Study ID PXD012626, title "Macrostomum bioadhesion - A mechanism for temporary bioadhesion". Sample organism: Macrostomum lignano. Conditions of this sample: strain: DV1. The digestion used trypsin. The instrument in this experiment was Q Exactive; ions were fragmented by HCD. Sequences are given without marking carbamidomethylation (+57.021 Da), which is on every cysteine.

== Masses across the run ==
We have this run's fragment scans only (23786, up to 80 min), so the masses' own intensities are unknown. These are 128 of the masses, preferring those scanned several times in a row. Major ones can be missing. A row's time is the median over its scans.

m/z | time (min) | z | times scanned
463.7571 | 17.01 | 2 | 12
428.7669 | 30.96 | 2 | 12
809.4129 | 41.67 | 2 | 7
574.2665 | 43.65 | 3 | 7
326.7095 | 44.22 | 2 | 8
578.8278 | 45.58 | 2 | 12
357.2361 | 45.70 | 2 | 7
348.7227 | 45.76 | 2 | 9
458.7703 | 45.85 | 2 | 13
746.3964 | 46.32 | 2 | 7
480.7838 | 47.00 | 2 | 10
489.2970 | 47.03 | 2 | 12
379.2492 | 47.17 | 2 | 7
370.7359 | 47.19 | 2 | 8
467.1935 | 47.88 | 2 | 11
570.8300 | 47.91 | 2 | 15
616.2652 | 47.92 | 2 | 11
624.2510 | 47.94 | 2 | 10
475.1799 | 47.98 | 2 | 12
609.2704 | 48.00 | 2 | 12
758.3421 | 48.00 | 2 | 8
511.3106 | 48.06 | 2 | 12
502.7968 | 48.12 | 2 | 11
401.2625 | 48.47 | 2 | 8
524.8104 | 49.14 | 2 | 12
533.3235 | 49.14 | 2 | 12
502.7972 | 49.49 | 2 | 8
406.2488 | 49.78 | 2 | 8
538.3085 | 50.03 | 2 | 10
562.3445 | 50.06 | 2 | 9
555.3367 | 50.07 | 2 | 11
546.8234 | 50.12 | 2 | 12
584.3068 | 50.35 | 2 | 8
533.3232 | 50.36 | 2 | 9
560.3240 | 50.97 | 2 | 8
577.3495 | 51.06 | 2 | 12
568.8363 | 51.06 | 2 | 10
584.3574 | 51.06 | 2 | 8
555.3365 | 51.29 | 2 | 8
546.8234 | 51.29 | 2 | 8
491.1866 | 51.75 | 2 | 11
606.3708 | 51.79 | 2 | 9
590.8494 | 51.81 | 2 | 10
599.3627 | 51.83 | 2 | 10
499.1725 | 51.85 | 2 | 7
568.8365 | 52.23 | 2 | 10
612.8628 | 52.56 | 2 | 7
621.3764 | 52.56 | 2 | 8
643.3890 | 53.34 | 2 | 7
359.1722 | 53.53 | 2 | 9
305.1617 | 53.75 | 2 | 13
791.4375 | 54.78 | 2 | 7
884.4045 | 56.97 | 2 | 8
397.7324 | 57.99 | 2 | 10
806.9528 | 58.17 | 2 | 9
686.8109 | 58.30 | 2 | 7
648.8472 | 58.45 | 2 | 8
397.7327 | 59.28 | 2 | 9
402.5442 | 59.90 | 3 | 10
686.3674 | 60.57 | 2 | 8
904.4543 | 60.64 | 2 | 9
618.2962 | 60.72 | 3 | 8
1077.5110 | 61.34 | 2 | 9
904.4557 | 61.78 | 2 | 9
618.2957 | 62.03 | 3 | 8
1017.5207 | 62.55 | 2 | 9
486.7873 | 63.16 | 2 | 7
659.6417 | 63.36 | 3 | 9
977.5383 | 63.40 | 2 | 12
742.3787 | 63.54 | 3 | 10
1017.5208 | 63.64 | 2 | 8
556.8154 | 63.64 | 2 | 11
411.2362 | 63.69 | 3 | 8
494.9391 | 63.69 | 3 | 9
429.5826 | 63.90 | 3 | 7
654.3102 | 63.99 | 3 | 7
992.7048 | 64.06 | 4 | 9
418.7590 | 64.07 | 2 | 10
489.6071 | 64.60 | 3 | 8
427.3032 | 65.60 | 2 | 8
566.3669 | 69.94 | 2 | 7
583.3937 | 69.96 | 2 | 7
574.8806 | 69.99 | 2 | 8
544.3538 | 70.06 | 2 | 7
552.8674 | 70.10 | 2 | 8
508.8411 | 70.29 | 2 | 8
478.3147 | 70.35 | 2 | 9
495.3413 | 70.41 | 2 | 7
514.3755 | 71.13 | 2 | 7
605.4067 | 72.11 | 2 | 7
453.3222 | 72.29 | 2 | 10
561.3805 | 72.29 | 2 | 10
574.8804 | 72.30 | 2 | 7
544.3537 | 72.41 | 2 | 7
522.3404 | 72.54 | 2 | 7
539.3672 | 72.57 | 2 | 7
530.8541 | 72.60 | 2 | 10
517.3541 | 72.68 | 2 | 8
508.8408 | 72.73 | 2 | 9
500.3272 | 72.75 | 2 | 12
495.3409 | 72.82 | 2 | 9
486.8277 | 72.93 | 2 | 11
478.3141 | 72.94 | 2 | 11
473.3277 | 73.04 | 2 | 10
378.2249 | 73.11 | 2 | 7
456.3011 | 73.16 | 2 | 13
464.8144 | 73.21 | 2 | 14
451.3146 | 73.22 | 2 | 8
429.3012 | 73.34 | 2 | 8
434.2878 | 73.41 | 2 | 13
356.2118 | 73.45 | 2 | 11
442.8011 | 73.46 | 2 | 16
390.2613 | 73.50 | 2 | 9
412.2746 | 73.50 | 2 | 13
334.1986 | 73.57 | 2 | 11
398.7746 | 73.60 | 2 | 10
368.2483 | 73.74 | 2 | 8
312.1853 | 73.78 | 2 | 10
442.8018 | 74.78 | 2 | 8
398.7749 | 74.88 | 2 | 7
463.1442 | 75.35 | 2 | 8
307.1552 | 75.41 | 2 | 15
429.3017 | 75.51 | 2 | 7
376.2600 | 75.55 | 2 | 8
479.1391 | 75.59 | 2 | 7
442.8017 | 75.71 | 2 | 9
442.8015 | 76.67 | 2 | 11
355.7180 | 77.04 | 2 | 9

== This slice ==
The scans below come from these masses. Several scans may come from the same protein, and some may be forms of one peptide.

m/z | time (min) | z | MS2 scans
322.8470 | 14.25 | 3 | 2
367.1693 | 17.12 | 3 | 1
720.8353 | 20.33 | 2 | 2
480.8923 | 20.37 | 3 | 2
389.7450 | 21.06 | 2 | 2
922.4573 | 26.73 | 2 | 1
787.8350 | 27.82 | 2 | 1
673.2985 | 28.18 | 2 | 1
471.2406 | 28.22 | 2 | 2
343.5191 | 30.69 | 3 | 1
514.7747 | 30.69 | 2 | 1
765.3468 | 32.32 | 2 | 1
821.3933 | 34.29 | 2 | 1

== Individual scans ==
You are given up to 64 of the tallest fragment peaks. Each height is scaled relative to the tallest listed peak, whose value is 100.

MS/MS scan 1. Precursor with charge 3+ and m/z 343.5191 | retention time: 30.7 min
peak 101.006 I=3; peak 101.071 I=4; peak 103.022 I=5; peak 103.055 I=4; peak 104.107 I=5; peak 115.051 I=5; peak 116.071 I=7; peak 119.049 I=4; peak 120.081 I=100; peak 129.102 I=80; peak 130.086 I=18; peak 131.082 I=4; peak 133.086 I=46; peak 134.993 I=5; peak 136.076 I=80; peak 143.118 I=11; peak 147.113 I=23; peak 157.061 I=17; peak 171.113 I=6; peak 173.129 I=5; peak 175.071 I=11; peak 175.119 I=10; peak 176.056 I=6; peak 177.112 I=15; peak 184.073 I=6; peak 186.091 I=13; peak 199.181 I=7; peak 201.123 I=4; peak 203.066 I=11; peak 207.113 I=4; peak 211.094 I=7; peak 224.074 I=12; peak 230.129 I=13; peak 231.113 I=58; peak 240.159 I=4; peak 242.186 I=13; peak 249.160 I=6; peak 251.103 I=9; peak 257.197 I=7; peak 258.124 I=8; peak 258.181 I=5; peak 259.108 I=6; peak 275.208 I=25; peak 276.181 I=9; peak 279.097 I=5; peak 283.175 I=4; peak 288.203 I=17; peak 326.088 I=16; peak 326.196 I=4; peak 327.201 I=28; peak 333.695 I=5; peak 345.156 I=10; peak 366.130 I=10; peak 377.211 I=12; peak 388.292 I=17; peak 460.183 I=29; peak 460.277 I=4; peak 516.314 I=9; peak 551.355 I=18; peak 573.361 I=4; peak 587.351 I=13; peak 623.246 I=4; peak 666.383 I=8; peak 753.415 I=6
Peptide: QFSDYLKK (prob. 0.99)
Protein: Large ribosomal subunit protein uL18 (A0A1I8HZ64)
Fragment assignments: y1 = 147.113 | y2 = 275.208 | y3 = 388.292 | y4 = 551.355 | y4++ = 276.181 | y5 = 666.383 | y5++ = 333.695 | y6 = 753.415 | y6++ = 377.211 | y1-H2O = 129.102 | y1-NH3 = 130.086 | y2-H2O = 257.197 | y2-NH3 = 258.181 | b2-H2O = 258.124 | b2-NH3 = 259.108 | b3-H2O = 345.156 | b4-H2O = 460.183 | b5-H2O = 623.246 | a1 = 101.071 | SD-CO internal = 175.071 | SD internal = 203.066 | LK internal = 242.186 | DY-CO internal = 251.103 | DY internal = 279.097 | SDY internal = 366.130 | immonium F = 120.081 | immonium Y = 136.076

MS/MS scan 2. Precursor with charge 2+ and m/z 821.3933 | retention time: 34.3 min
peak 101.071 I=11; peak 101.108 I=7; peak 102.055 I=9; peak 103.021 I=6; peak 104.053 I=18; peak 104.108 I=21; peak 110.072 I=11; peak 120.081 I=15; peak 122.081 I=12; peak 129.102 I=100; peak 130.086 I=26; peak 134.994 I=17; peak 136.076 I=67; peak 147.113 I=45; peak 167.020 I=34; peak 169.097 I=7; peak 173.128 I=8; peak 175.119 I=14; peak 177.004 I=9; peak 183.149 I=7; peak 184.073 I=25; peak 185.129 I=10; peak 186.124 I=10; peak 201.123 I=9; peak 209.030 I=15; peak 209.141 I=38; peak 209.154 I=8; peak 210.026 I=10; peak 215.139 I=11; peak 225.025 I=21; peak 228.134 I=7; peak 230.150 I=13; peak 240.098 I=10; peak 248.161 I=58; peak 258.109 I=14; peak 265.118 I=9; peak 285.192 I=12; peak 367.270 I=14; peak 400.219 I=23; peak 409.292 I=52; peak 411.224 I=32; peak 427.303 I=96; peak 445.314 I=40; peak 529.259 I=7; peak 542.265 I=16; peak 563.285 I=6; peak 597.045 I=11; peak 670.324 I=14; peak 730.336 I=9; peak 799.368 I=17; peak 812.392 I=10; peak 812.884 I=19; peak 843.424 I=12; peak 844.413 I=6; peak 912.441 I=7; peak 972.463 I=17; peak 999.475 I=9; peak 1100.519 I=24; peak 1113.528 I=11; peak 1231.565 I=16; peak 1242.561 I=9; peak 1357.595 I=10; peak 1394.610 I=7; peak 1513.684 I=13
Peptide: KGVDENSIEQMYTK (prob. 0.99)
Protein: Large ribosomal subunit protein uL18 (A0A1I8HZ64)
Fragment assignments: y1 = 147.113 | y2 = 248.161 | y3 = 411.224 | y4 = 542.265 | y5 = 670.324 | y6 = 799.368 | y7 = 912.441 | y8 = 999.475 | y9 = 1113.528 | y10 = 1242.561 | y11 = 1357.595 | y13 = 1513.684 | b2 = 186.124 | b3 = 285.192 | b4 = 400.219 | b5 = 529.259 | b7 = 730.336 | b8 = 843.424 | b9 = 972.463 | b10 = 1100.519 | b11 = 1231.565 | y1-H2O = 129.102 | y1-NH3 = 130.086 | y2-H2O = 230.150 | b2-NH3 = 169.097 | a1 = 101.108 | prec-H2O++ = 812.392 | prec-NH3++ = 812.884 | SI-CO internal = 173.128 | SI internal = 201.123 | EQ-H2O internal = 240.098 | EQ internal = 258.109 | YT internal = 265.118 | immonium Q = 101.071 | immonium E = 102.055 | immonium M = 104.053 | immonium Y = 136.076

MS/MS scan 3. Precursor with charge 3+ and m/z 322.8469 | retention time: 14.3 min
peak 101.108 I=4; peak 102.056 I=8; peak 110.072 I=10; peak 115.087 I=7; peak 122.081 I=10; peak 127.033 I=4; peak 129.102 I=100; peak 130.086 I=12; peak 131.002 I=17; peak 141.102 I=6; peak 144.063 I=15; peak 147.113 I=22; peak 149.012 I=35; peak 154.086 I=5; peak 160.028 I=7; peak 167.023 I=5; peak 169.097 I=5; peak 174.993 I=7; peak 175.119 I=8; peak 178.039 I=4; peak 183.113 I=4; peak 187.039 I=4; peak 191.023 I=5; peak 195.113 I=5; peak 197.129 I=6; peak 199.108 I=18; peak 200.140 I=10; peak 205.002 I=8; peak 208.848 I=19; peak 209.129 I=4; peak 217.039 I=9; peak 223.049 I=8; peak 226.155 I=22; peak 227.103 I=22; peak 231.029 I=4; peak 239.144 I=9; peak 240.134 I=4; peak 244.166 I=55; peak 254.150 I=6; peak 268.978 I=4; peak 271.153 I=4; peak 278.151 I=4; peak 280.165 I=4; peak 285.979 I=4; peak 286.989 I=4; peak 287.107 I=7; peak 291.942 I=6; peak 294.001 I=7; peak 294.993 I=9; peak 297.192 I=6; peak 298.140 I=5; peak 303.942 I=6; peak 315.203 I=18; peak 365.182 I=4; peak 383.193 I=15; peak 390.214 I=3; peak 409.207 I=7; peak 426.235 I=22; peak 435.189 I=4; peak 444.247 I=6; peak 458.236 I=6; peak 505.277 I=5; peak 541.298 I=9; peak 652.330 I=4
Peptide: AKPEPEAPK (prob. 0.99)
Protein: Large ribosomal subunit protein uL18 (A0A1I8HZ64)
Fragment assignments: y1 = 147.113 | y2 = 244.166 | y3 = 315.203 | y4 = 444.247 | y5 = 541.298 | y5++ = 271.153 | b2 = 200.140 | b3 = 297.192 | b4 = 426.235 | b6 = 652.330 | y1-H2O = 129.102 | y1-NH3 = 130.086 | y2-H2O = 226.155 | b2-NH3 = 183.113 | b3-NH3 = 280.165 | b4-NH3 = 409.207 | b5-H2O = 505.277 | PEA internal = 298.140 | immonium K = 101.108 | immonium E = 102.056

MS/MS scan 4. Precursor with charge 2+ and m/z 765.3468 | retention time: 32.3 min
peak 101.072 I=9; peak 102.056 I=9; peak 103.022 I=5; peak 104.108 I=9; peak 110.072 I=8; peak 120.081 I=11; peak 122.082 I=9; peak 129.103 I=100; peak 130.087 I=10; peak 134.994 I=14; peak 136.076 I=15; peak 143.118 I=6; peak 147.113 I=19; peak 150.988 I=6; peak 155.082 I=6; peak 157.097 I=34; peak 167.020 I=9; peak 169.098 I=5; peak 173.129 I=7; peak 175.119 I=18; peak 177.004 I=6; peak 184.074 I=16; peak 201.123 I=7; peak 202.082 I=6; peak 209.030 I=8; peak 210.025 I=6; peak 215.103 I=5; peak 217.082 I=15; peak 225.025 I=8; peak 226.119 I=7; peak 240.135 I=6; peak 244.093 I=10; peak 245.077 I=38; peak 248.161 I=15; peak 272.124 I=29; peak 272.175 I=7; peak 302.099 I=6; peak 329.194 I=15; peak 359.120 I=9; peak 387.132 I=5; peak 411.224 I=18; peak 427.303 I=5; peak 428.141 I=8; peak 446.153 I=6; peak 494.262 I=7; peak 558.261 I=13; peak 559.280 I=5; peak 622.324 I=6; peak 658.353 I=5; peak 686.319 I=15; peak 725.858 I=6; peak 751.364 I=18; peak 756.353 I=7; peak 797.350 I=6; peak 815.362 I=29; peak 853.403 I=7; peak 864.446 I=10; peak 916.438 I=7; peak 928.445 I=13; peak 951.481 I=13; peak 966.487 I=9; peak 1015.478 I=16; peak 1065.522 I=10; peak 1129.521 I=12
Relative to scan 2, this peptide measures about 112.09 Da lighter. Recurring here: that scan's y1, y2 and y3.
Peptide: GVDENSIEQM(ox)YTK (prob. 0.99)
Protein: Large ribosomal subunit protein uL18 (A0A1I8HZ64)
Fragment assignments: y1 = 147.113 | y2 = 248.161 | y3 = 411.224 | y4 = 558.261 | y5 = 686.319 | y6 = 815.362 | y7 = 928.445 | y8 = 1015.478 | y9 = 1129.521 | b2 = 157.097 | b3 = 272.124 | y1-NH3 = 130.087 | y4-CH4SO = 494.262 | y5-CH4SO = 622.324 | y6-CH4SO = 751.364 | y6-H2O = 797.350 | y7-CH4SO = 864.446 | y8-CH4SO = 951.481 | y9-CH4SO = 1065.522 | a2 = 129.103 | SI-CO internal = 173.129 | NS-H2O internal = 184.074 | SI internal = 201.123 | NS internal = 202.082 | VD internal = 215.103 | DE-CO internal = 217.082 | EN internal = 244.093 | DE internal = 245.077 | DEN internal = 359.120 | DENS internal = 446.153 | immonium Q = 101.072 | immonium E = 102.056 | immonium Y = 136.076

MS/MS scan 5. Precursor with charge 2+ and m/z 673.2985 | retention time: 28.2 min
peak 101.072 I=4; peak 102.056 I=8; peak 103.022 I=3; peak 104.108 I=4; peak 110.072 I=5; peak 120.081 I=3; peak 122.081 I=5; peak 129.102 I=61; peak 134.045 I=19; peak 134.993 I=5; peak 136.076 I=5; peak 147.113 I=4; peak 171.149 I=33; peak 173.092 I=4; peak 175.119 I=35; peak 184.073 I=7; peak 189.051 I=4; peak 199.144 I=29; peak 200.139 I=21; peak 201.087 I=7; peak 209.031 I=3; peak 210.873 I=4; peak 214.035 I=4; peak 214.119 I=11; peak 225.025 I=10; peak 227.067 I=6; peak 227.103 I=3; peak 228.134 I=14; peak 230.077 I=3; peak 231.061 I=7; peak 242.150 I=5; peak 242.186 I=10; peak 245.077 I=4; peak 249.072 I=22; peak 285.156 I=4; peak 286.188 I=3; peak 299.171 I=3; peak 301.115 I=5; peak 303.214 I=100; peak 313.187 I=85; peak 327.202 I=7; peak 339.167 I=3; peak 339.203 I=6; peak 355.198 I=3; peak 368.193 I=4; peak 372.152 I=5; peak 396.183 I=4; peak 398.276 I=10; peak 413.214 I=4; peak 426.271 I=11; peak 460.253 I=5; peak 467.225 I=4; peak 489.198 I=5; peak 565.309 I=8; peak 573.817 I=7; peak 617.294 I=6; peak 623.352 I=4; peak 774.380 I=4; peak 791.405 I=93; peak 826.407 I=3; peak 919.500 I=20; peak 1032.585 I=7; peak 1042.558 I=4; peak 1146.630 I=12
Peptide: LQGNLAGGDAAEDD (prob. 0.90)
Protein: a variant or close relative of Large ribosomal subunit protein uL18 (A0A1I8HZ64)
Fragment assignments: y1 = 134.045 | y2 = 249.072 | b2 = 242.150 | b3 = 299.171 | b4 = 413.214 | b9 = 826.407 | y2-H2O = 231.061 | b4-NH3 = 396.183 | immonium Q = 101.072 | immonium E = 102.056
Probable second peptide in the scan: VVNLKPEFDKR (2+), giving y1 = 175.119 | b2 = 199.144 | y2 = 303.214 | b3 = 313.187 | b4 = 426.271 | y4 = 565.309 | y6 = 791.405 | y7 = 919.500 | y8 = 1032.585 | b9 = 1042.558 | y9 = 1146.630

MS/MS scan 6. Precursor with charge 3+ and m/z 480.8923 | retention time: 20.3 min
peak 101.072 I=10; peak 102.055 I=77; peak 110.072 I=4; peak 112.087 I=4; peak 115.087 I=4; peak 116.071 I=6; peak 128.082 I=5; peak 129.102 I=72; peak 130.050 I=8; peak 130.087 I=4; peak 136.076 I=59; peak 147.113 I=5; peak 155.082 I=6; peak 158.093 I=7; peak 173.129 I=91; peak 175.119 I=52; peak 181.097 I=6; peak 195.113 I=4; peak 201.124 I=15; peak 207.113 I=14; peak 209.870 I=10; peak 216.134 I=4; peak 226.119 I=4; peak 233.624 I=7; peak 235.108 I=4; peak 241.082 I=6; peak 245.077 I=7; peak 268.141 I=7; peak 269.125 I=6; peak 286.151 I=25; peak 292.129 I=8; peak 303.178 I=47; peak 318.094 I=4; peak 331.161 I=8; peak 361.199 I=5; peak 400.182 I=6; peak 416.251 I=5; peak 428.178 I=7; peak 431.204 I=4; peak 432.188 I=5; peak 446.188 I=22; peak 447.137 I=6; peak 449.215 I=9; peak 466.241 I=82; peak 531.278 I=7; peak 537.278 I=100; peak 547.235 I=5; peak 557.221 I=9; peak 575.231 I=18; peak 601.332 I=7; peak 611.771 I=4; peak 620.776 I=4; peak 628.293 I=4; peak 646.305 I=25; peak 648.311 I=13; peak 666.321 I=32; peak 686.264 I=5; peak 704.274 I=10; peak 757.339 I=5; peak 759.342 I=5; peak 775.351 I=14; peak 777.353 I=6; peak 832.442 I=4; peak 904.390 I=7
Peptide: SLKSDDEEAYQR (prob. 0.99)
Protein: Large ribosomal subunit protein uL18 (A0A1I8HZ64)
Fragment assignments: y1 = 175.119 | y2 = 303.178 | y3 = 466.241 | y3++ = 233.624 | y4 = 537.278 | y5 = 666.321 | y10++ = 620.776 | b2 = 201.124 | b4 = 416.251 | b5 = 531.278 | b6 = 646.305 | b7 = 775.351 | b8 = 904.390 | y1-NH3 = 158.093 | y2-NH3 = 286.151 | y3-NH3 = 449.215 | y5-H2O = 648.311 | y6-H2O = 777.353 | y10-H2O++ = 611.771 | b6-H2O = 628.293 | b7-H2O = 757.339 | a2 = 173.129 | AY-CO internal = 207.113 | KS internal = 216.134 | AY internal = 235.108 | DE internal = 245.077 | YQ internal = 292.129 | SDD internal = 318.094 | KSD internal = 331.161 | KSDD internal = 446.188 | SDDE internal = 447.137 | immonium Q = 101.072 | immonium E = 102.055 | immonium R-NH3 = 112.087 | immonium Y = 136.076

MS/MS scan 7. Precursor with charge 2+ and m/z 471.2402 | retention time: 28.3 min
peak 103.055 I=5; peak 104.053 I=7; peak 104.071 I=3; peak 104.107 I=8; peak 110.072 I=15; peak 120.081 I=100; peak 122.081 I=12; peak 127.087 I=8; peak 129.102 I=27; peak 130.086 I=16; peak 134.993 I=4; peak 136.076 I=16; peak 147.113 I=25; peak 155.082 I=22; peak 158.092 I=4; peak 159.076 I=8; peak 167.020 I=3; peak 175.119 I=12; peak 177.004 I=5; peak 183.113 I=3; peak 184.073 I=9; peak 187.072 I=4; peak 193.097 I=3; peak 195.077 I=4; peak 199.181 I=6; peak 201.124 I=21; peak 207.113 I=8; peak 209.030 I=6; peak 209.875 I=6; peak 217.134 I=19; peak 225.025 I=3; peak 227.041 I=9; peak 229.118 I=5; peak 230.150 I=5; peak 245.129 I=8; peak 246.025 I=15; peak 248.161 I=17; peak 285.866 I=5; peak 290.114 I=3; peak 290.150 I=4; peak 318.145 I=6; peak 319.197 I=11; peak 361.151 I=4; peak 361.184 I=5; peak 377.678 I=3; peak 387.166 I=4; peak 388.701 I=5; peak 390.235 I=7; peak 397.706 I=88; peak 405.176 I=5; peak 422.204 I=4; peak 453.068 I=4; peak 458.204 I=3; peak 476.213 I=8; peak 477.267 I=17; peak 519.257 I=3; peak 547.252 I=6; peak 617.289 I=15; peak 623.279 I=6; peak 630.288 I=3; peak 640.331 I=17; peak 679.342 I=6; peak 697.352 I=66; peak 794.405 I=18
Peptide: FPGYSAATK (prob. 0.99)
Protein: Large ribosomal subunit protein uL18 (A0A1I8HZ64)
Fragment assignments: y1 = 147.113 | y2 = 248.161 | y3 = 319.197 | y4 = 390.235 | y5 = 477.267 | y6 = 640.331 | y7 = 697.352 | y8 = 794.405 | y8++ = 397.706 | b2 = 245.129 | b6 = 623.279 | y1-H2O = 129.102 | y1-NH3 = 130.086 | y2-H2O = 230.150 | y7-H2O = 679.342 | y8-H2O++ = 388.701 | a2 = 217.134 | PG-CO internal = 127.087 | PG internal = 155.082 | SA internal = 159.076 | PGY internal = 318.145 | PGYS internal = 405.176 | PGYSA internal = 476.213 | PGYSAA internal = 547.252 | immonium F = 120.081 | immonium Y = 136.076

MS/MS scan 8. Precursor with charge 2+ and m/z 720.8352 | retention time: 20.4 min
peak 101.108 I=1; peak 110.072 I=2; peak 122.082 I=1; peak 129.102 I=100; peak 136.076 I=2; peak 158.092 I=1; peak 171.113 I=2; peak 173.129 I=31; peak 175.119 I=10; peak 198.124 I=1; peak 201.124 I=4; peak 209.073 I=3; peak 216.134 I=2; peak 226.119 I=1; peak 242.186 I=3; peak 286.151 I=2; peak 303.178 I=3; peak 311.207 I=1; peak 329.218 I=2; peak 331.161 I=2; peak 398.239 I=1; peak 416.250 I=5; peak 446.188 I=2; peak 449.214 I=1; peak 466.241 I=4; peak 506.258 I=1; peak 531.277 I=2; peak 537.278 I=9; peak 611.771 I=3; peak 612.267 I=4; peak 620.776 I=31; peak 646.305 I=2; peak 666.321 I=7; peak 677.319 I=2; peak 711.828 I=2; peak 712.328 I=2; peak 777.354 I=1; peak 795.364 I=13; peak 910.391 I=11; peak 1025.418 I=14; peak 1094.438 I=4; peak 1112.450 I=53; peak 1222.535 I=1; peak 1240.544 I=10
The same neutral mass as scan 6, in a different charge state and at about the same time. Shared peaks include that scan's b5, b6, y1, y2, y3, y4, y5 and y10++.
Peptide: SLKSDDEEAYQR (prob. 0.99)
Protein: Large ribosomal subunit protein uL18 (A0A1I8HZ64)
Fragment assignments: y1 = 175.119 | y2 = 303.178 | y3 = 466.241 | y4 = 537.278 | y5 = 666.321 | y6 = 795.364 | y7 = 910.391 | y8 = 1025.418 | y9 = 1112.450 | y10 = 1240.544 | y10++ = 620.776 | y11++ = 677.319 | b2 = 201.124 | b3 = 329.218 | b4 = 416.250 | b5 = 531.277 | b6 = 646.305 | y1-NH3 = 158.092 | y2-NH3 = 286.151 | y3-NH3 = 449.214 | y6-H2O = 777.354 | y9-H2O = 1094.438 | y10-H2O = 1222.535 | y10-H2O++ = 611.771 | y10-NH3++ = 612.267 | b3-H2O = 311.207 | b4-H2O = 398.239 | a2 = 173.129 | prec-H2O++ = 711.828 | prec-NH3++ = 712.328 | KS-H2O internal = 198.124 | KS internal = 216.134 | LK internal = 242.186 | KSD internal = 331.161 | KSDD internal = 446.188 | immonium K = 101.108 | immonium Y = 136.076

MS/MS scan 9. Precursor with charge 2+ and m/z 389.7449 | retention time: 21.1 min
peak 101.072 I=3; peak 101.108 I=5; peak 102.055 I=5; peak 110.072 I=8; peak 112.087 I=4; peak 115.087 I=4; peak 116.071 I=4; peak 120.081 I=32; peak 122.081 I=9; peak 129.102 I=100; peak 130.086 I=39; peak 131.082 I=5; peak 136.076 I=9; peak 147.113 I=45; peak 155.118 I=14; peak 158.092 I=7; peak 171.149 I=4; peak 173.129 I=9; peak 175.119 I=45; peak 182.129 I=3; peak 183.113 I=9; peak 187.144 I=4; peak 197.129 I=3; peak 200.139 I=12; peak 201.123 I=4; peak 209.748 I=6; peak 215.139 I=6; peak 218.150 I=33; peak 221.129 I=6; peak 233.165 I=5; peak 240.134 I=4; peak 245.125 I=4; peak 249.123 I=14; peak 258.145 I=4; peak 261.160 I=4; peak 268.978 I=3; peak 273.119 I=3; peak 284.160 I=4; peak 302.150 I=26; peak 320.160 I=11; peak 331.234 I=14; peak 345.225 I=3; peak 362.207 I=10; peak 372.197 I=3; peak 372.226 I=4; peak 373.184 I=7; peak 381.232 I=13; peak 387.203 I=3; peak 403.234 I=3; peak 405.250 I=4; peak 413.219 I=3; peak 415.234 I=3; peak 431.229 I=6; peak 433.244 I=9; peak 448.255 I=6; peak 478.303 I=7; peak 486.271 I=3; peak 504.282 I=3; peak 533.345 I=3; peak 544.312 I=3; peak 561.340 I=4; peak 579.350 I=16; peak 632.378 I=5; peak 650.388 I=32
Peptide: KATFLAK (prob. 0.99)
Protein: Large ribosomal subunit protein uL18 (A0A1I8HZ64)
Fragment assignments: y1 = 147.113 | y2 = 218.150 | y3 = 331.234 | y4 = 478.303 | y5 = 579.350 | y6 = 650.388 | b2 = 200.139 | b4 = 448.255 | b5 = 561.340 | b6 = 632.378 | y1-H2O = 129.102 | y1-NH3 = 130.086 | y2-NH3 = 201.123 | b2-H2O = 182.129 | b2-NH3 = 183.113 | b3-NH3 = 284.160 | b4-NH3 = 431.229 | b5-NH3 = 544.312 | a1 = 101.108 | a5 = 533.345 | prec-NH3++ = 381.232 | TF-CO internal = 221.129 | FL-CO internal = 233.165 | TF internal = 249.123 | FL internal = 261.160 | ATF-H2O internal = 302.150 | ATF internal = 320.160 | TFL internal = 362.207 | ATFL internal = 433.244 | immonium F = 120.081

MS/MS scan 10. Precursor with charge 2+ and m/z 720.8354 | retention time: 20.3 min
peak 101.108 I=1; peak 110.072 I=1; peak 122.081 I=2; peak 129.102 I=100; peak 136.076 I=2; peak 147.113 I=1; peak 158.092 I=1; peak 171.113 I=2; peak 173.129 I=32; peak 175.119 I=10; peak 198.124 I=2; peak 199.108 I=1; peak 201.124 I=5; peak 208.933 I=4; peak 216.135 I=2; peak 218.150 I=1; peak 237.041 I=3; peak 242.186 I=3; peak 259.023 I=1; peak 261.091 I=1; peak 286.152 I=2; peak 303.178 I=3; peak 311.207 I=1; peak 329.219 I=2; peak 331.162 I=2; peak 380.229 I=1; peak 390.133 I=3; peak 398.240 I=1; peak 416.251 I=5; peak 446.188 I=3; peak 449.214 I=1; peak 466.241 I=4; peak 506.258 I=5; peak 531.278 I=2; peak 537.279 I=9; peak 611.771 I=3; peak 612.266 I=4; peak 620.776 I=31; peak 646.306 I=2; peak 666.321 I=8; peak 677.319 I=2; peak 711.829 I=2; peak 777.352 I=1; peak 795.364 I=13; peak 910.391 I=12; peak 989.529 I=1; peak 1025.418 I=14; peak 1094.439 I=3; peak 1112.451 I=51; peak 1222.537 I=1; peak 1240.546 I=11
The same precursor as scan 8 and at about the same time. Shared peaks include scan 8's y5, y6, y7, y8, y9, y10, y10++ and y11++.
Peptide: SLKSDDEEAYQR (prob. 0.99)
Protein: Large ribosomal subunit protein uL18 (A0A1I8HZ64)
Fragment assignments: y1 = 175.119 | y2 = 303.178 | y3 = 466.241 | y4 = 537.279 | y5 = 666.321 | y6 = 795.364 | y7 = 910.391 | y8 = 1025.418 | y9 = 1112.451 | y10 = 1240.546 | y10++ = 620.776 | y11++ = 677.319 | b2 = 201.124 | b3 = 329.219 | b4 = 416.251 | b5 = 531.278 | b6 = 646.306 | y1-NH3 = 158.092 | y2-NH3 = 286.152 | y3-NH3 = 449.214 | y6-H2O = 777.352 | y9-H2O = 1094.439 | y10-H2O = 1222.537 | y10-H2O++ = 611.771 | y10-NH3++ = 612.266 | b3-H2O = 311.207 | b4-H2O = 398.240 | a2 = 173.129 | prec-H2O++ = 711.829 | KS-H2O internal = 198.124 | KS internal = 216.135 | LK internal = 242.186 | KSD internal = 331.162 | KSDD internal = 446.188 | immonium K = 101.108 | immonium Y = 136.076

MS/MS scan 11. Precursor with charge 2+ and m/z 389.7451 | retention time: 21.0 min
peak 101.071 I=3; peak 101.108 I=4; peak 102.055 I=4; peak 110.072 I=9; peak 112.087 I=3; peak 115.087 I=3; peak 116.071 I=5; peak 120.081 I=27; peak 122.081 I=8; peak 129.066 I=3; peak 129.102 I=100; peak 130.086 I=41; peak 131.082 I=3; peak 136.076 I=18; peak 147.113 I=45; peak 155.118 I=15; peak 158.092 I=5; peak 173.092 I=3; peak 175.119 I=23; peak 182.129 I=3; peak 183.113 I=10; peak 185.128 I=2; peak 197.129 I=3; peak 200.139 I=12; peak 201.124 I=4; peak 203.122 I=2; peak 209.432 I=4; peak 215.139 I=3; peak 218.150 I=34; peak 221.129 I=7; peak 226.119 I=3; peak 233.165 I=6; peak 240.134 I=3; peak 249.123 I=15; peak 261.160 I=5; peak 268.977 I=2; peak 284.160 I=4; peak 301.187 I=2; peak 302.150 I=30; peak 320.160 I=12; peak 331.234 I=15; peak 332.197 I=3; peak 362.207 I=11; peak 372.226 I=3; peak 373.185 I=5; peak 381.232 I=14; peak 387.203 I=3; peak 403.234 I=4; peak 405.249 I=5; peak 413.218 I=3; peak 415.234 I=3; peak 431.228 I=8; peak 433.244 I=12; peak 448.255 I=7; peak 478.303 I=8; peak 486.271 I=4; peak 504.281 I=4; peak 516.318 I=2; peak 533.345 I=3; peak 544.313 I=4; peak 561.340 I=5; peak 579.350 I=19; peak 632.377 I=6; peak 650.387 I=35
The same precursor as scan 9 and at about the same time. Recurring here: that scan's b5, b6, y1, y2, y3, y4, y5 and y6.
Peptide: KATFLAK (prob. 0.99)
Protein: Large ribosomal subunit protein uL18 (A0A1I8HZ64)
Fragment assignments: y1 = 147.113 | y2 = 218.150 | y3 = 331.234 | y4 = 478.303 | y5 = 579.350 | y6 = 650.387 | b2 = 200.139 | b3 = 301.187 | b4 = 448.255 | b5 = 561.340 | b6 = 632.377 | y1-H2O = 129.102 | y1-NH3 = 130.086 | y2-NH3 = 201.124 | b2-H2O = 182.129 | b2-NH3 = 183.113 | b3-NH3 = 284.160 | b4-NH3 = 431.228 | b5-NH3 = 544.313 | a1 = 101.108 | a5 = 533.345 | prec-NH3++ = 381.232 | AT internal = 173.092 | LA internal = 185.128 | TF-CO internal = 221.129 | FL-CO internal = 233.165 | TF internal = 249.123 | FL internal = 261.160 | ATF-H2O internal = 302.150 | ATF internal = 320.160 | FLA internal = 332.197 | TFL internal = 362.207 | ATFL internal = 433.244 | immonium F = 120.081

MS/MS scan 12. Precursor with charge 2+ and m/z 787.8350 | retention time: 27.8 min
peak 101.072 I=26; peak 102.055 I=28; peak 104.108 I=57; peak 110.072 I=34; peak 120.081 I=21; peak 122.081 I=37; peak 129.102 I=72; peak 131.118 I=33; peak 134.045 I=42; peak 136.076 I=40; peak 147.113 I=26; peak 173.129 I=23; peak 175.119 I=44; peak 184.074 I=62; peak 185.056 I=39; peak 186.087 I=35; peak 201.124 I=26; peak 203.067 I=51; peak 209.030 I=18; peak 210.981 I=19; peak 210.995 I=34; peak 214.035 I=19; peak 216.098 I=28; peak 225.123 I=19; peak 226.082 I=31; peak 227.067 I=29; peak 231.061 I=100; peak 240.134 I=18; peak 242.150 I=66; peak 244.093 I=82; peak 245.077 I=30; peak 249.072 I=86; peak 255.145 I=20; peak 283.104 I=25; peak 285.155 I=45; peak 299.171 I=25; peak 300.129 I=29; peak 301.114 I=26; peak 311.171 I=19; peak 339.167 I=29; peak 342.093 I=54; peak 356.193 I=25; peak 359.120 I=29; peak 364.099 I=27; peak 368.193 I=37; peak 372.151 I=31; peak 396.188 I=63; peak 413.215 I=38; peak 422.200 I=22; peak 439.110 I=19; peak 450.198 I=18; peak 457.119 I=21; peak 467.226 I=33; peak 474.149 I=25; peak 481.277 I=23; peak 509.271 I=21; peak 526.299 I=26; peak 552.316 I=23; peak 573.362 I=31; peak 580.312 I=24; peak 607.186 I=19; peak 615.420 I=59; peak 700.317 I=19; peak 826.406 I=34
Peptide: LQGNLAGGDAANEDDD (prob. 0.99)
Protein: Large ribosomal subunit protein uL18 (A0A1I8HZ64)
Fragment assignments: y1 = 134.045 | y2 = 249.072 | y3 = 364.099 | y5 = 607.186 | b2 = 242.150 | b3 = 299.171 | b4 = 413.215 | b5 = 526.299 | b9 = 826.406 | y2-H2O = 231.061 | b2-NH3 = 225.123 | b4-NH3 = 396.188 | b5-NH3 = 509.271 | b6-NH3 = 580.312 | AGG internal = 186.087 | GDA internal = 244.093 | GNL internal = 285.155 | QGN internal = 300.129 | AGGD internal = 301.114 | GNLA internal = 356.193 | NED internal = 359.120 | DAAN internal = 372.151 | NEDD internal = 474.149 | immonium Q = 101.072 | immonium E = 102.055

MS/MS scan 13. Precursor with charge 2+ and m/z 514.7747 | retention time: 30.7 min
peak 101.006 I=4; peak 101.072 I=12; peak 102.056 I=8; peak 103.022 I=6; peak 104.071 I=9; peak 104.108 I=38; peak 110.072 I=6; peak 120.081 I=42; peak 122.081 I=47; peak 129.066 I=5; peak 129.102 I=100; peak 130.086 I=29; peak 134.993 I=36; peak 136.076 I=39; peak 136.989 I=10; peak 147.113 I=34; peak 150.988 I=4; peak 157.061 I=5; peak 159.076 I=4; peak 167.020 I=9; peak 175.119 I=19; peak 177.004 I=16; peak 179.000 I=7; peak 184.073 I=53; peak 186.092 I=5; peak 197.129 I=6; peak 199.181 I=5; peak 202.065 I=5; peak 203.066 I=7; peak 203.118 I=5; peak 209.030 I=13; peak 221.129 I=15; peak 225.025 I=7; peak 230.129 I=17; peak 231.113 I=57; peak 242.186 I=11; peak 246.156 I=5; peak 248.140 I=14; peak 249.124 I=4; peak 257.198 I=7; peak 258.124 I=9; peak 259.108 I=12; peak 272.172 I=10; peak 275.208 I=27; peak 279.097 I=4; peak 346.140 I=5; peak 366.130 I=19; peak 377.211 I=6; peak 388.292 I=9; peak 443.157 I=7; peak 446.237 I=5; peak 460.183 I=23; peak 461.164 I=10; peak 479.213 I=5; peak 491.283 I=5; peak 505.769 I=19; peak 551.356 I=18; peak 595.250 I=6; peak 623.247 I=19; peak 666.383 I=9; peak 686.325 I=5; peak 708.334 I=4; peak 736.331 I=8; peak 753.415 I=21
The same neutral mass as scan 1, at another charge and at about the same time. Shared peaks include scan 1's y1, y2, y3, y4, y5, y6 and y6++.
Peptide: QFSDYLKK (prob. 0.99)
Protein: Large ribosomal subunit protein uL18 (A0A1I8HZ64)
Fragment assignments: y1 = 147.113 | y2 = 275.208 | y3 = 388.292 | y4 = 551.356 | y5 = 666.383 | y6 = 753.415 | y6++ = 377.211 | y1-H2O = 129.102 | y1-NH3 = 130.086 | y2-H2O = 257.198 | b2-H2O = 258.124 | b2-NH3 = 259.108 | b3-NH3 = 346.140 | b4-H2O = 460.183 | b4-NH3 = 461.164 | b5-H2O = 623.247 | b6-H2O = 736.331 | a1 = 101.072 | a2 = 248.140 | prec-H2O++ = 505.769 | SDY internal = 366.130 | SDYL internal = 479.213 | immonium F = 120.081 | immonium Y = 136.076

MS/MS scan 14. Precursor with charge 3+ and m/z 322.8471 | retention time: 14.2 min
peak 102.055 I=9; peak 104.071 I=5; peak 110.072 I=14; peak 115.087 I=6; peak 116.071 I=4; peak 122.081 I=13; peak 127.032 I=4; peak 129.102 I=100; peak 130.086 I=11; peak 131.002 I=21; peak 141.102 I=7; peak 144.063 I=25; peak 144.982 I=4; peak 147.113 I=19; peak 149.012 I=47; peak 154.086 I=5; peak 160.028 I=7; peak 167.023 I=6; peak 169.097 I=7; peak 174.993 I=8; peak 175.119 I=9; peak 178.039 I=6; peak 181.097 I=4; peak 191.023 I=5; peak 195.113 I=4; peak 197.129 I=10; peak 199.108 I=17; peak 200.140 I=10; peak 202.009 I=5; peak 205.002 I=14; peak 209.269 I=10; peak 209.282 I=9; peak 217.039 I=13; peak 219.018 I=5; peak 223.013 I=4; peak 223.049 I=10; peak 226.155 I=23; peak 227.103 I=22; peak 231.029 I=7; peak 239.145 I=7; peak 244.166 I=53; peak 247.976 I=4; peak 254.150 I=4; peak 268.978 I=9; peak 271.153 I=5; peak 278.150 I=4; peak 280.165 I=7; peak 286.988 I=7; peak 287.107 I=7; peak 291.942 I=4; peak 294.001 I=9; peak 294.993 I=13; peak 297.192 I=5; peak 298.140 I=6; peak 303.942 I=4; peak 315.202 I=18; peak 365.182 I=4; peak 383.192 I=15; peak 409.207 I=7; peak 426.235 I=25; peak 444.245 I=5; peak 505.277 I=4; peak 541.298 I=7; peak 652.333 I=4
The same precursor as scan 3 and at about the same time. The peaks in common include scan 3's b4, b6, y1, y2, y3, y4, y5 and y5++.
Peptide: AKPEPEAPK (prob. 0.99)
Protein: Large ribosomal subunit protein uL18 (A0A1I8HZ64)
Fragment assignments: y1 = 147.113 | y2 = 244.166 | y3 = 315.202 | y4 = 444.245 | y5 = 541.298 | y5++ = 271.153 | b2 = 200.140 | b3 = 297.192 | b4 = 426.235 | b6 = 652.333 | y1-H2O = 129.102 | y1-NH3 = 130.086 | y2-H2O = 226.155 | b3-NH3 = 280.165 | b4-NH3 = 409.207 | b5-H2O = 505.277 | PEA internal = 298.140 | immonium E = 102.055

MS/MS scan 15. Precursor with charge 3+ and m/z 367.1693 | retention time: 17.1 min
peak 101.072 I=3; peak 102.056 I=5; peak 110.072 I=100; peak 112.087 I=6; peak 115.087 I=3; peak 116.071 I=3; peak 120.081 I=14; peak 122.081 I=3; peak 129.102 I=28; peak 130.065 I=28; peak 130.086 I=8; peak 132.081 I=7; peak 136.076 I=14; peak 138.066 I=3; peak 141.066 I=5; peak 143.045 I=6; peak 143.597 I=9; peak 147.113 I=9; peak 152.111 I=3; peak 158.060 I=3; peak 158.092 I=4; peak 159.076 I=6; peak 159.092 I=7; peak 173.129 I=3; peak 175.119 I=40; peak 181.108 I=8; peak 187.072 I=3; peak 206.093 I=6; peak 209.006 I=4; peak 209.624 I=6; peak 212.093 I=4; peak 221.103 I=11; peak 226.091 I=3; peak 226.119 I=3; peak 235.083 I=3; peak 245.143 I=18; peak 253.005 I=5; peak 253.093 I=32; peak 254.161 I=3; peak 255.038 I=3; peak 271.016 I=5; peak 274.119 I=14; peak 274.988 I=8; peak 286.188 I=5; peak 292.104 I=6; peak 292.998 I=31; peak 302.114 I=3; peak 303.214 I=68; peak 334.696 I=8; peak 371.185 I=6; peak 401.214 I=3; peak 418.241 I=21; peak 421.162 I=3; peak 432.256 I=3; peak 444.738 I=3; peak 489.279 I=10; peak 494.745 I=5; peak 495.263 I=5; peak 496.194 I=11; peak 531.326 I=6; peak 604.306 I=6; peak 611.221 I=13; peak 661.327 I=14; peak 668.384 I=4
Peptide: HDWGDADKR (prob. 0.99)
Protein: FZ domain-containing protein (BOX15_Mlig014020g1, A0A267GLR0)
Fragment assignments: y1 = 175.119 | y2 = 303.214 | y2++ = 152.111 | y3 = 418.241 | y3++ = 209.624 | y4 = 489.279 | y4++ = 245.143 | y5 = 604.306 | y6 = 661.327 | b2 = 253.093 | b4 = 496.194 | b5 = 611.221 | y1-NH3 = 158.092 | y2-NH3 = 286.188 | y2-NH3++ = 143.597 | y3-NH3 = 401.214 | b2-H2O = 235.083 | b3-H2O = 421.162 | DA-CO internal = 159.076 | DA internal = 187.072 | DW-CO internal = 274.119 | DW internal = 302.114 | immonium H = 110.072 | immonium R-NH3 = 112.087 | immonium W = 159.092

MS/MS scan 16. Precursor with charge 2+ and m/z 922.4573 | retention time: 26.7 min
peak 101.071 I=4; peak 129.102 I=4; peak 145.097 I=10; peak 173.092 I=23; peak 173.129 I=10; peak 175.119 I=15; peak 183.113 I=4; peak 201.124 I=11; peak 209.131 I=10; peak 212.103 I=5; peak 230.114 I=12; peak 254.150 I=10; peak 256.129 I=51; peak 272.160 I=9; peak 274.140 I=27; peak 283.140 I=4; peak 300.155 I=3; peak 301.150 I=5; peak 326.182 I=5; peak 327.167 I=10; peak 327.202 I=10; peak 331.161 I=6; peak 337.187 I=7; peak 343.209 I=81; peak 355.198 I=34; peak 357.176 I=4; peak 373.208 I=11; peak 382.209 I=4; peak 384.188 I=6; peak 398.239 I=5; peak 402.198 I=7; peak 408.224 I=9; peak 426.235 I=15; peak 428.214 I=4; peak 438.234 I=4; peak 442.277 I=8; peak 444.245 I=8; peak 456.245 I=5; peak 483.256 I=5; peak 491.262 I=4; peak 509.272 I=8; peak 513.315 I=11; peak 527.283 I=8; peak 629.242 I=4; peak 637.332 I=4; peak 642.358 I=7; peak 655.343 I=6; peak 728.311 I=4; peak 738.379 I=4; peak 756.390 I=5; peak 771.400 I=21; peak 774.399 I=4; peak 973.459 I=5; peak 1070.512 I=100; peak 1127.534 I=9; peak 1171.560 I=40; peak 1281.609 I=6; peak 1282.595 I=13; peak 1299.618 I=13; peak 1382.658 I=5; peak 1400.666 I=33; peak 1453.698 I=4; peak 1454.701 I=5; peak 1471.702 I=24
Peptide: TATVATQTPSDEEAVPAR (prob. 0.99)
Protein: Ion_trans domain-containing protein (A0A1I8IG77)
Fragment assignments: y1 = 175.119 | y3 = 343.209 | y4 = 442.277 | y5 = 513.315 | y6 = 642.358 | y7 = 771.400 | y9 = 973.459 | y10 = 1070.512 | y11 = 1171.560 | y12 = 1299.618 | y13 = 1400.666 | y14 = 1471.702 | b2 = 173.092 | b3 = 274.140 | b4 = 373.208 | b5 = 444.245 | b8 = 774.399 | y3-NH3 = 326.182 | y12-H2O = 1281.609 | y12-NH3 = 1282.595 | y13-H2O = 1382.658 | y14-H2O = 1453.698 | b3-H2O = 256.129 | b4-H2O = 355.198 | b5-H2O = 426.235 | b6-H2O = 527.283 | b7-H2O = 655.343 | b8-H2O = 756.390 | a2 = 145.097 | TV-CO internal = 173.129 | TV-H2O internal = 183.113 | TV internal = 201.124 | TQ-H2O internal = 212.103 | TQ internal = 230.114 | ATV-H2O internal = 254.150 | ATV internal = 272.160 | ATQ-H2O internal = 283.140 | EAV internal = 300.155 | ATQ internal = 301.150 | QTP internal = 327.167 | TQT internal = 331.161 | ATQT internal = 402.198 | TQTP internal = 428.214 | PSDEEA internal = 629.242 | immonium Q = 101.071 | y14-H2O iso1 = 1454.701

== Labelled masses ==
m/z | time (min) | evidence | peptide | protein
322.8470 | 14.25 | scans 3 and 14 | AKPEPEAPK | Large ribosomal subunit protein uL18 (A0A1I8HZ64)
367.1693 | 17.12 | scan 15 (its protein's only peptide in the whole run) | HDWGDADKR | FZ domain-containing protein (A0A267GLR0) (rests on one peptide)
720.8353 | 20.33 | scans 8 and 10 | SLKSDDEEAYQR | Large ribosomal subunit protein uL18 (A0A1I8HZ64)
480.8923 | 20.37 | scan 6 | SLKSDDEEAYQR | Large ribosomal subunit protein uL18 (A0A1I8HZ64)
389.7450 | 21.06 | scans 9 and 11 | KATFLAK | Large ribosomal subunit protein uL18 (A0A1I8HZ64)
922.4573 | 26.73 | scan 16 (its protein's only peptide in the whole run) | TATVATQTPSDEEAVPAR | Ion_trans domain-containing protein (A0A1I8IG77) (rests on one peptide)
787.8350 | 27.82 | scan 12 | LQGNLAGGDAANEDDD | Large ribosomal subunit protein uL18 (A0A1I8HZ64)
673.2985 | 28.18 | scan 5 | LQGNLAGGDAAEDD | a variant or close relative of Large ribosomal subunit protein uL18 (A0A1I8HZ64)
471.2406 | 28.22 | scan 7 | FPGYSAATK | Large ribosomal subunit protein uL18 (A0A1I8HZ64)
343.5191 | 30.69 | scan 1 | QFSDYLKK | Large ribosomal subunit protein uL18 (A0A1I8HZ64)
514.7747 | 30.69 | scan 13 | QFSDYLKK | Large ribosomal subunit protein uL18 (A0A1I8HZ64)
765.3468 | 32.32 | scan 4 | GVDENSIEQM(ox)YTK | Large ribosomal subunit protein uL18 (A0A1I8HZ64)
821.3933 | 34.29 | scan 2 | KGVDENSIEQMYTK | Large ribosomal subunit protein uL18 (A0A1I8HZ64)

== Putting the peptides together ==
- Scans 1, 2, 3, 4, 5, 6, 7, 8, 9, 10, 11, 12, 13 and 14: 9 peptides of Large ribosomal subunit protein uL18 (A0A1I8HZ64) or of its close relatives.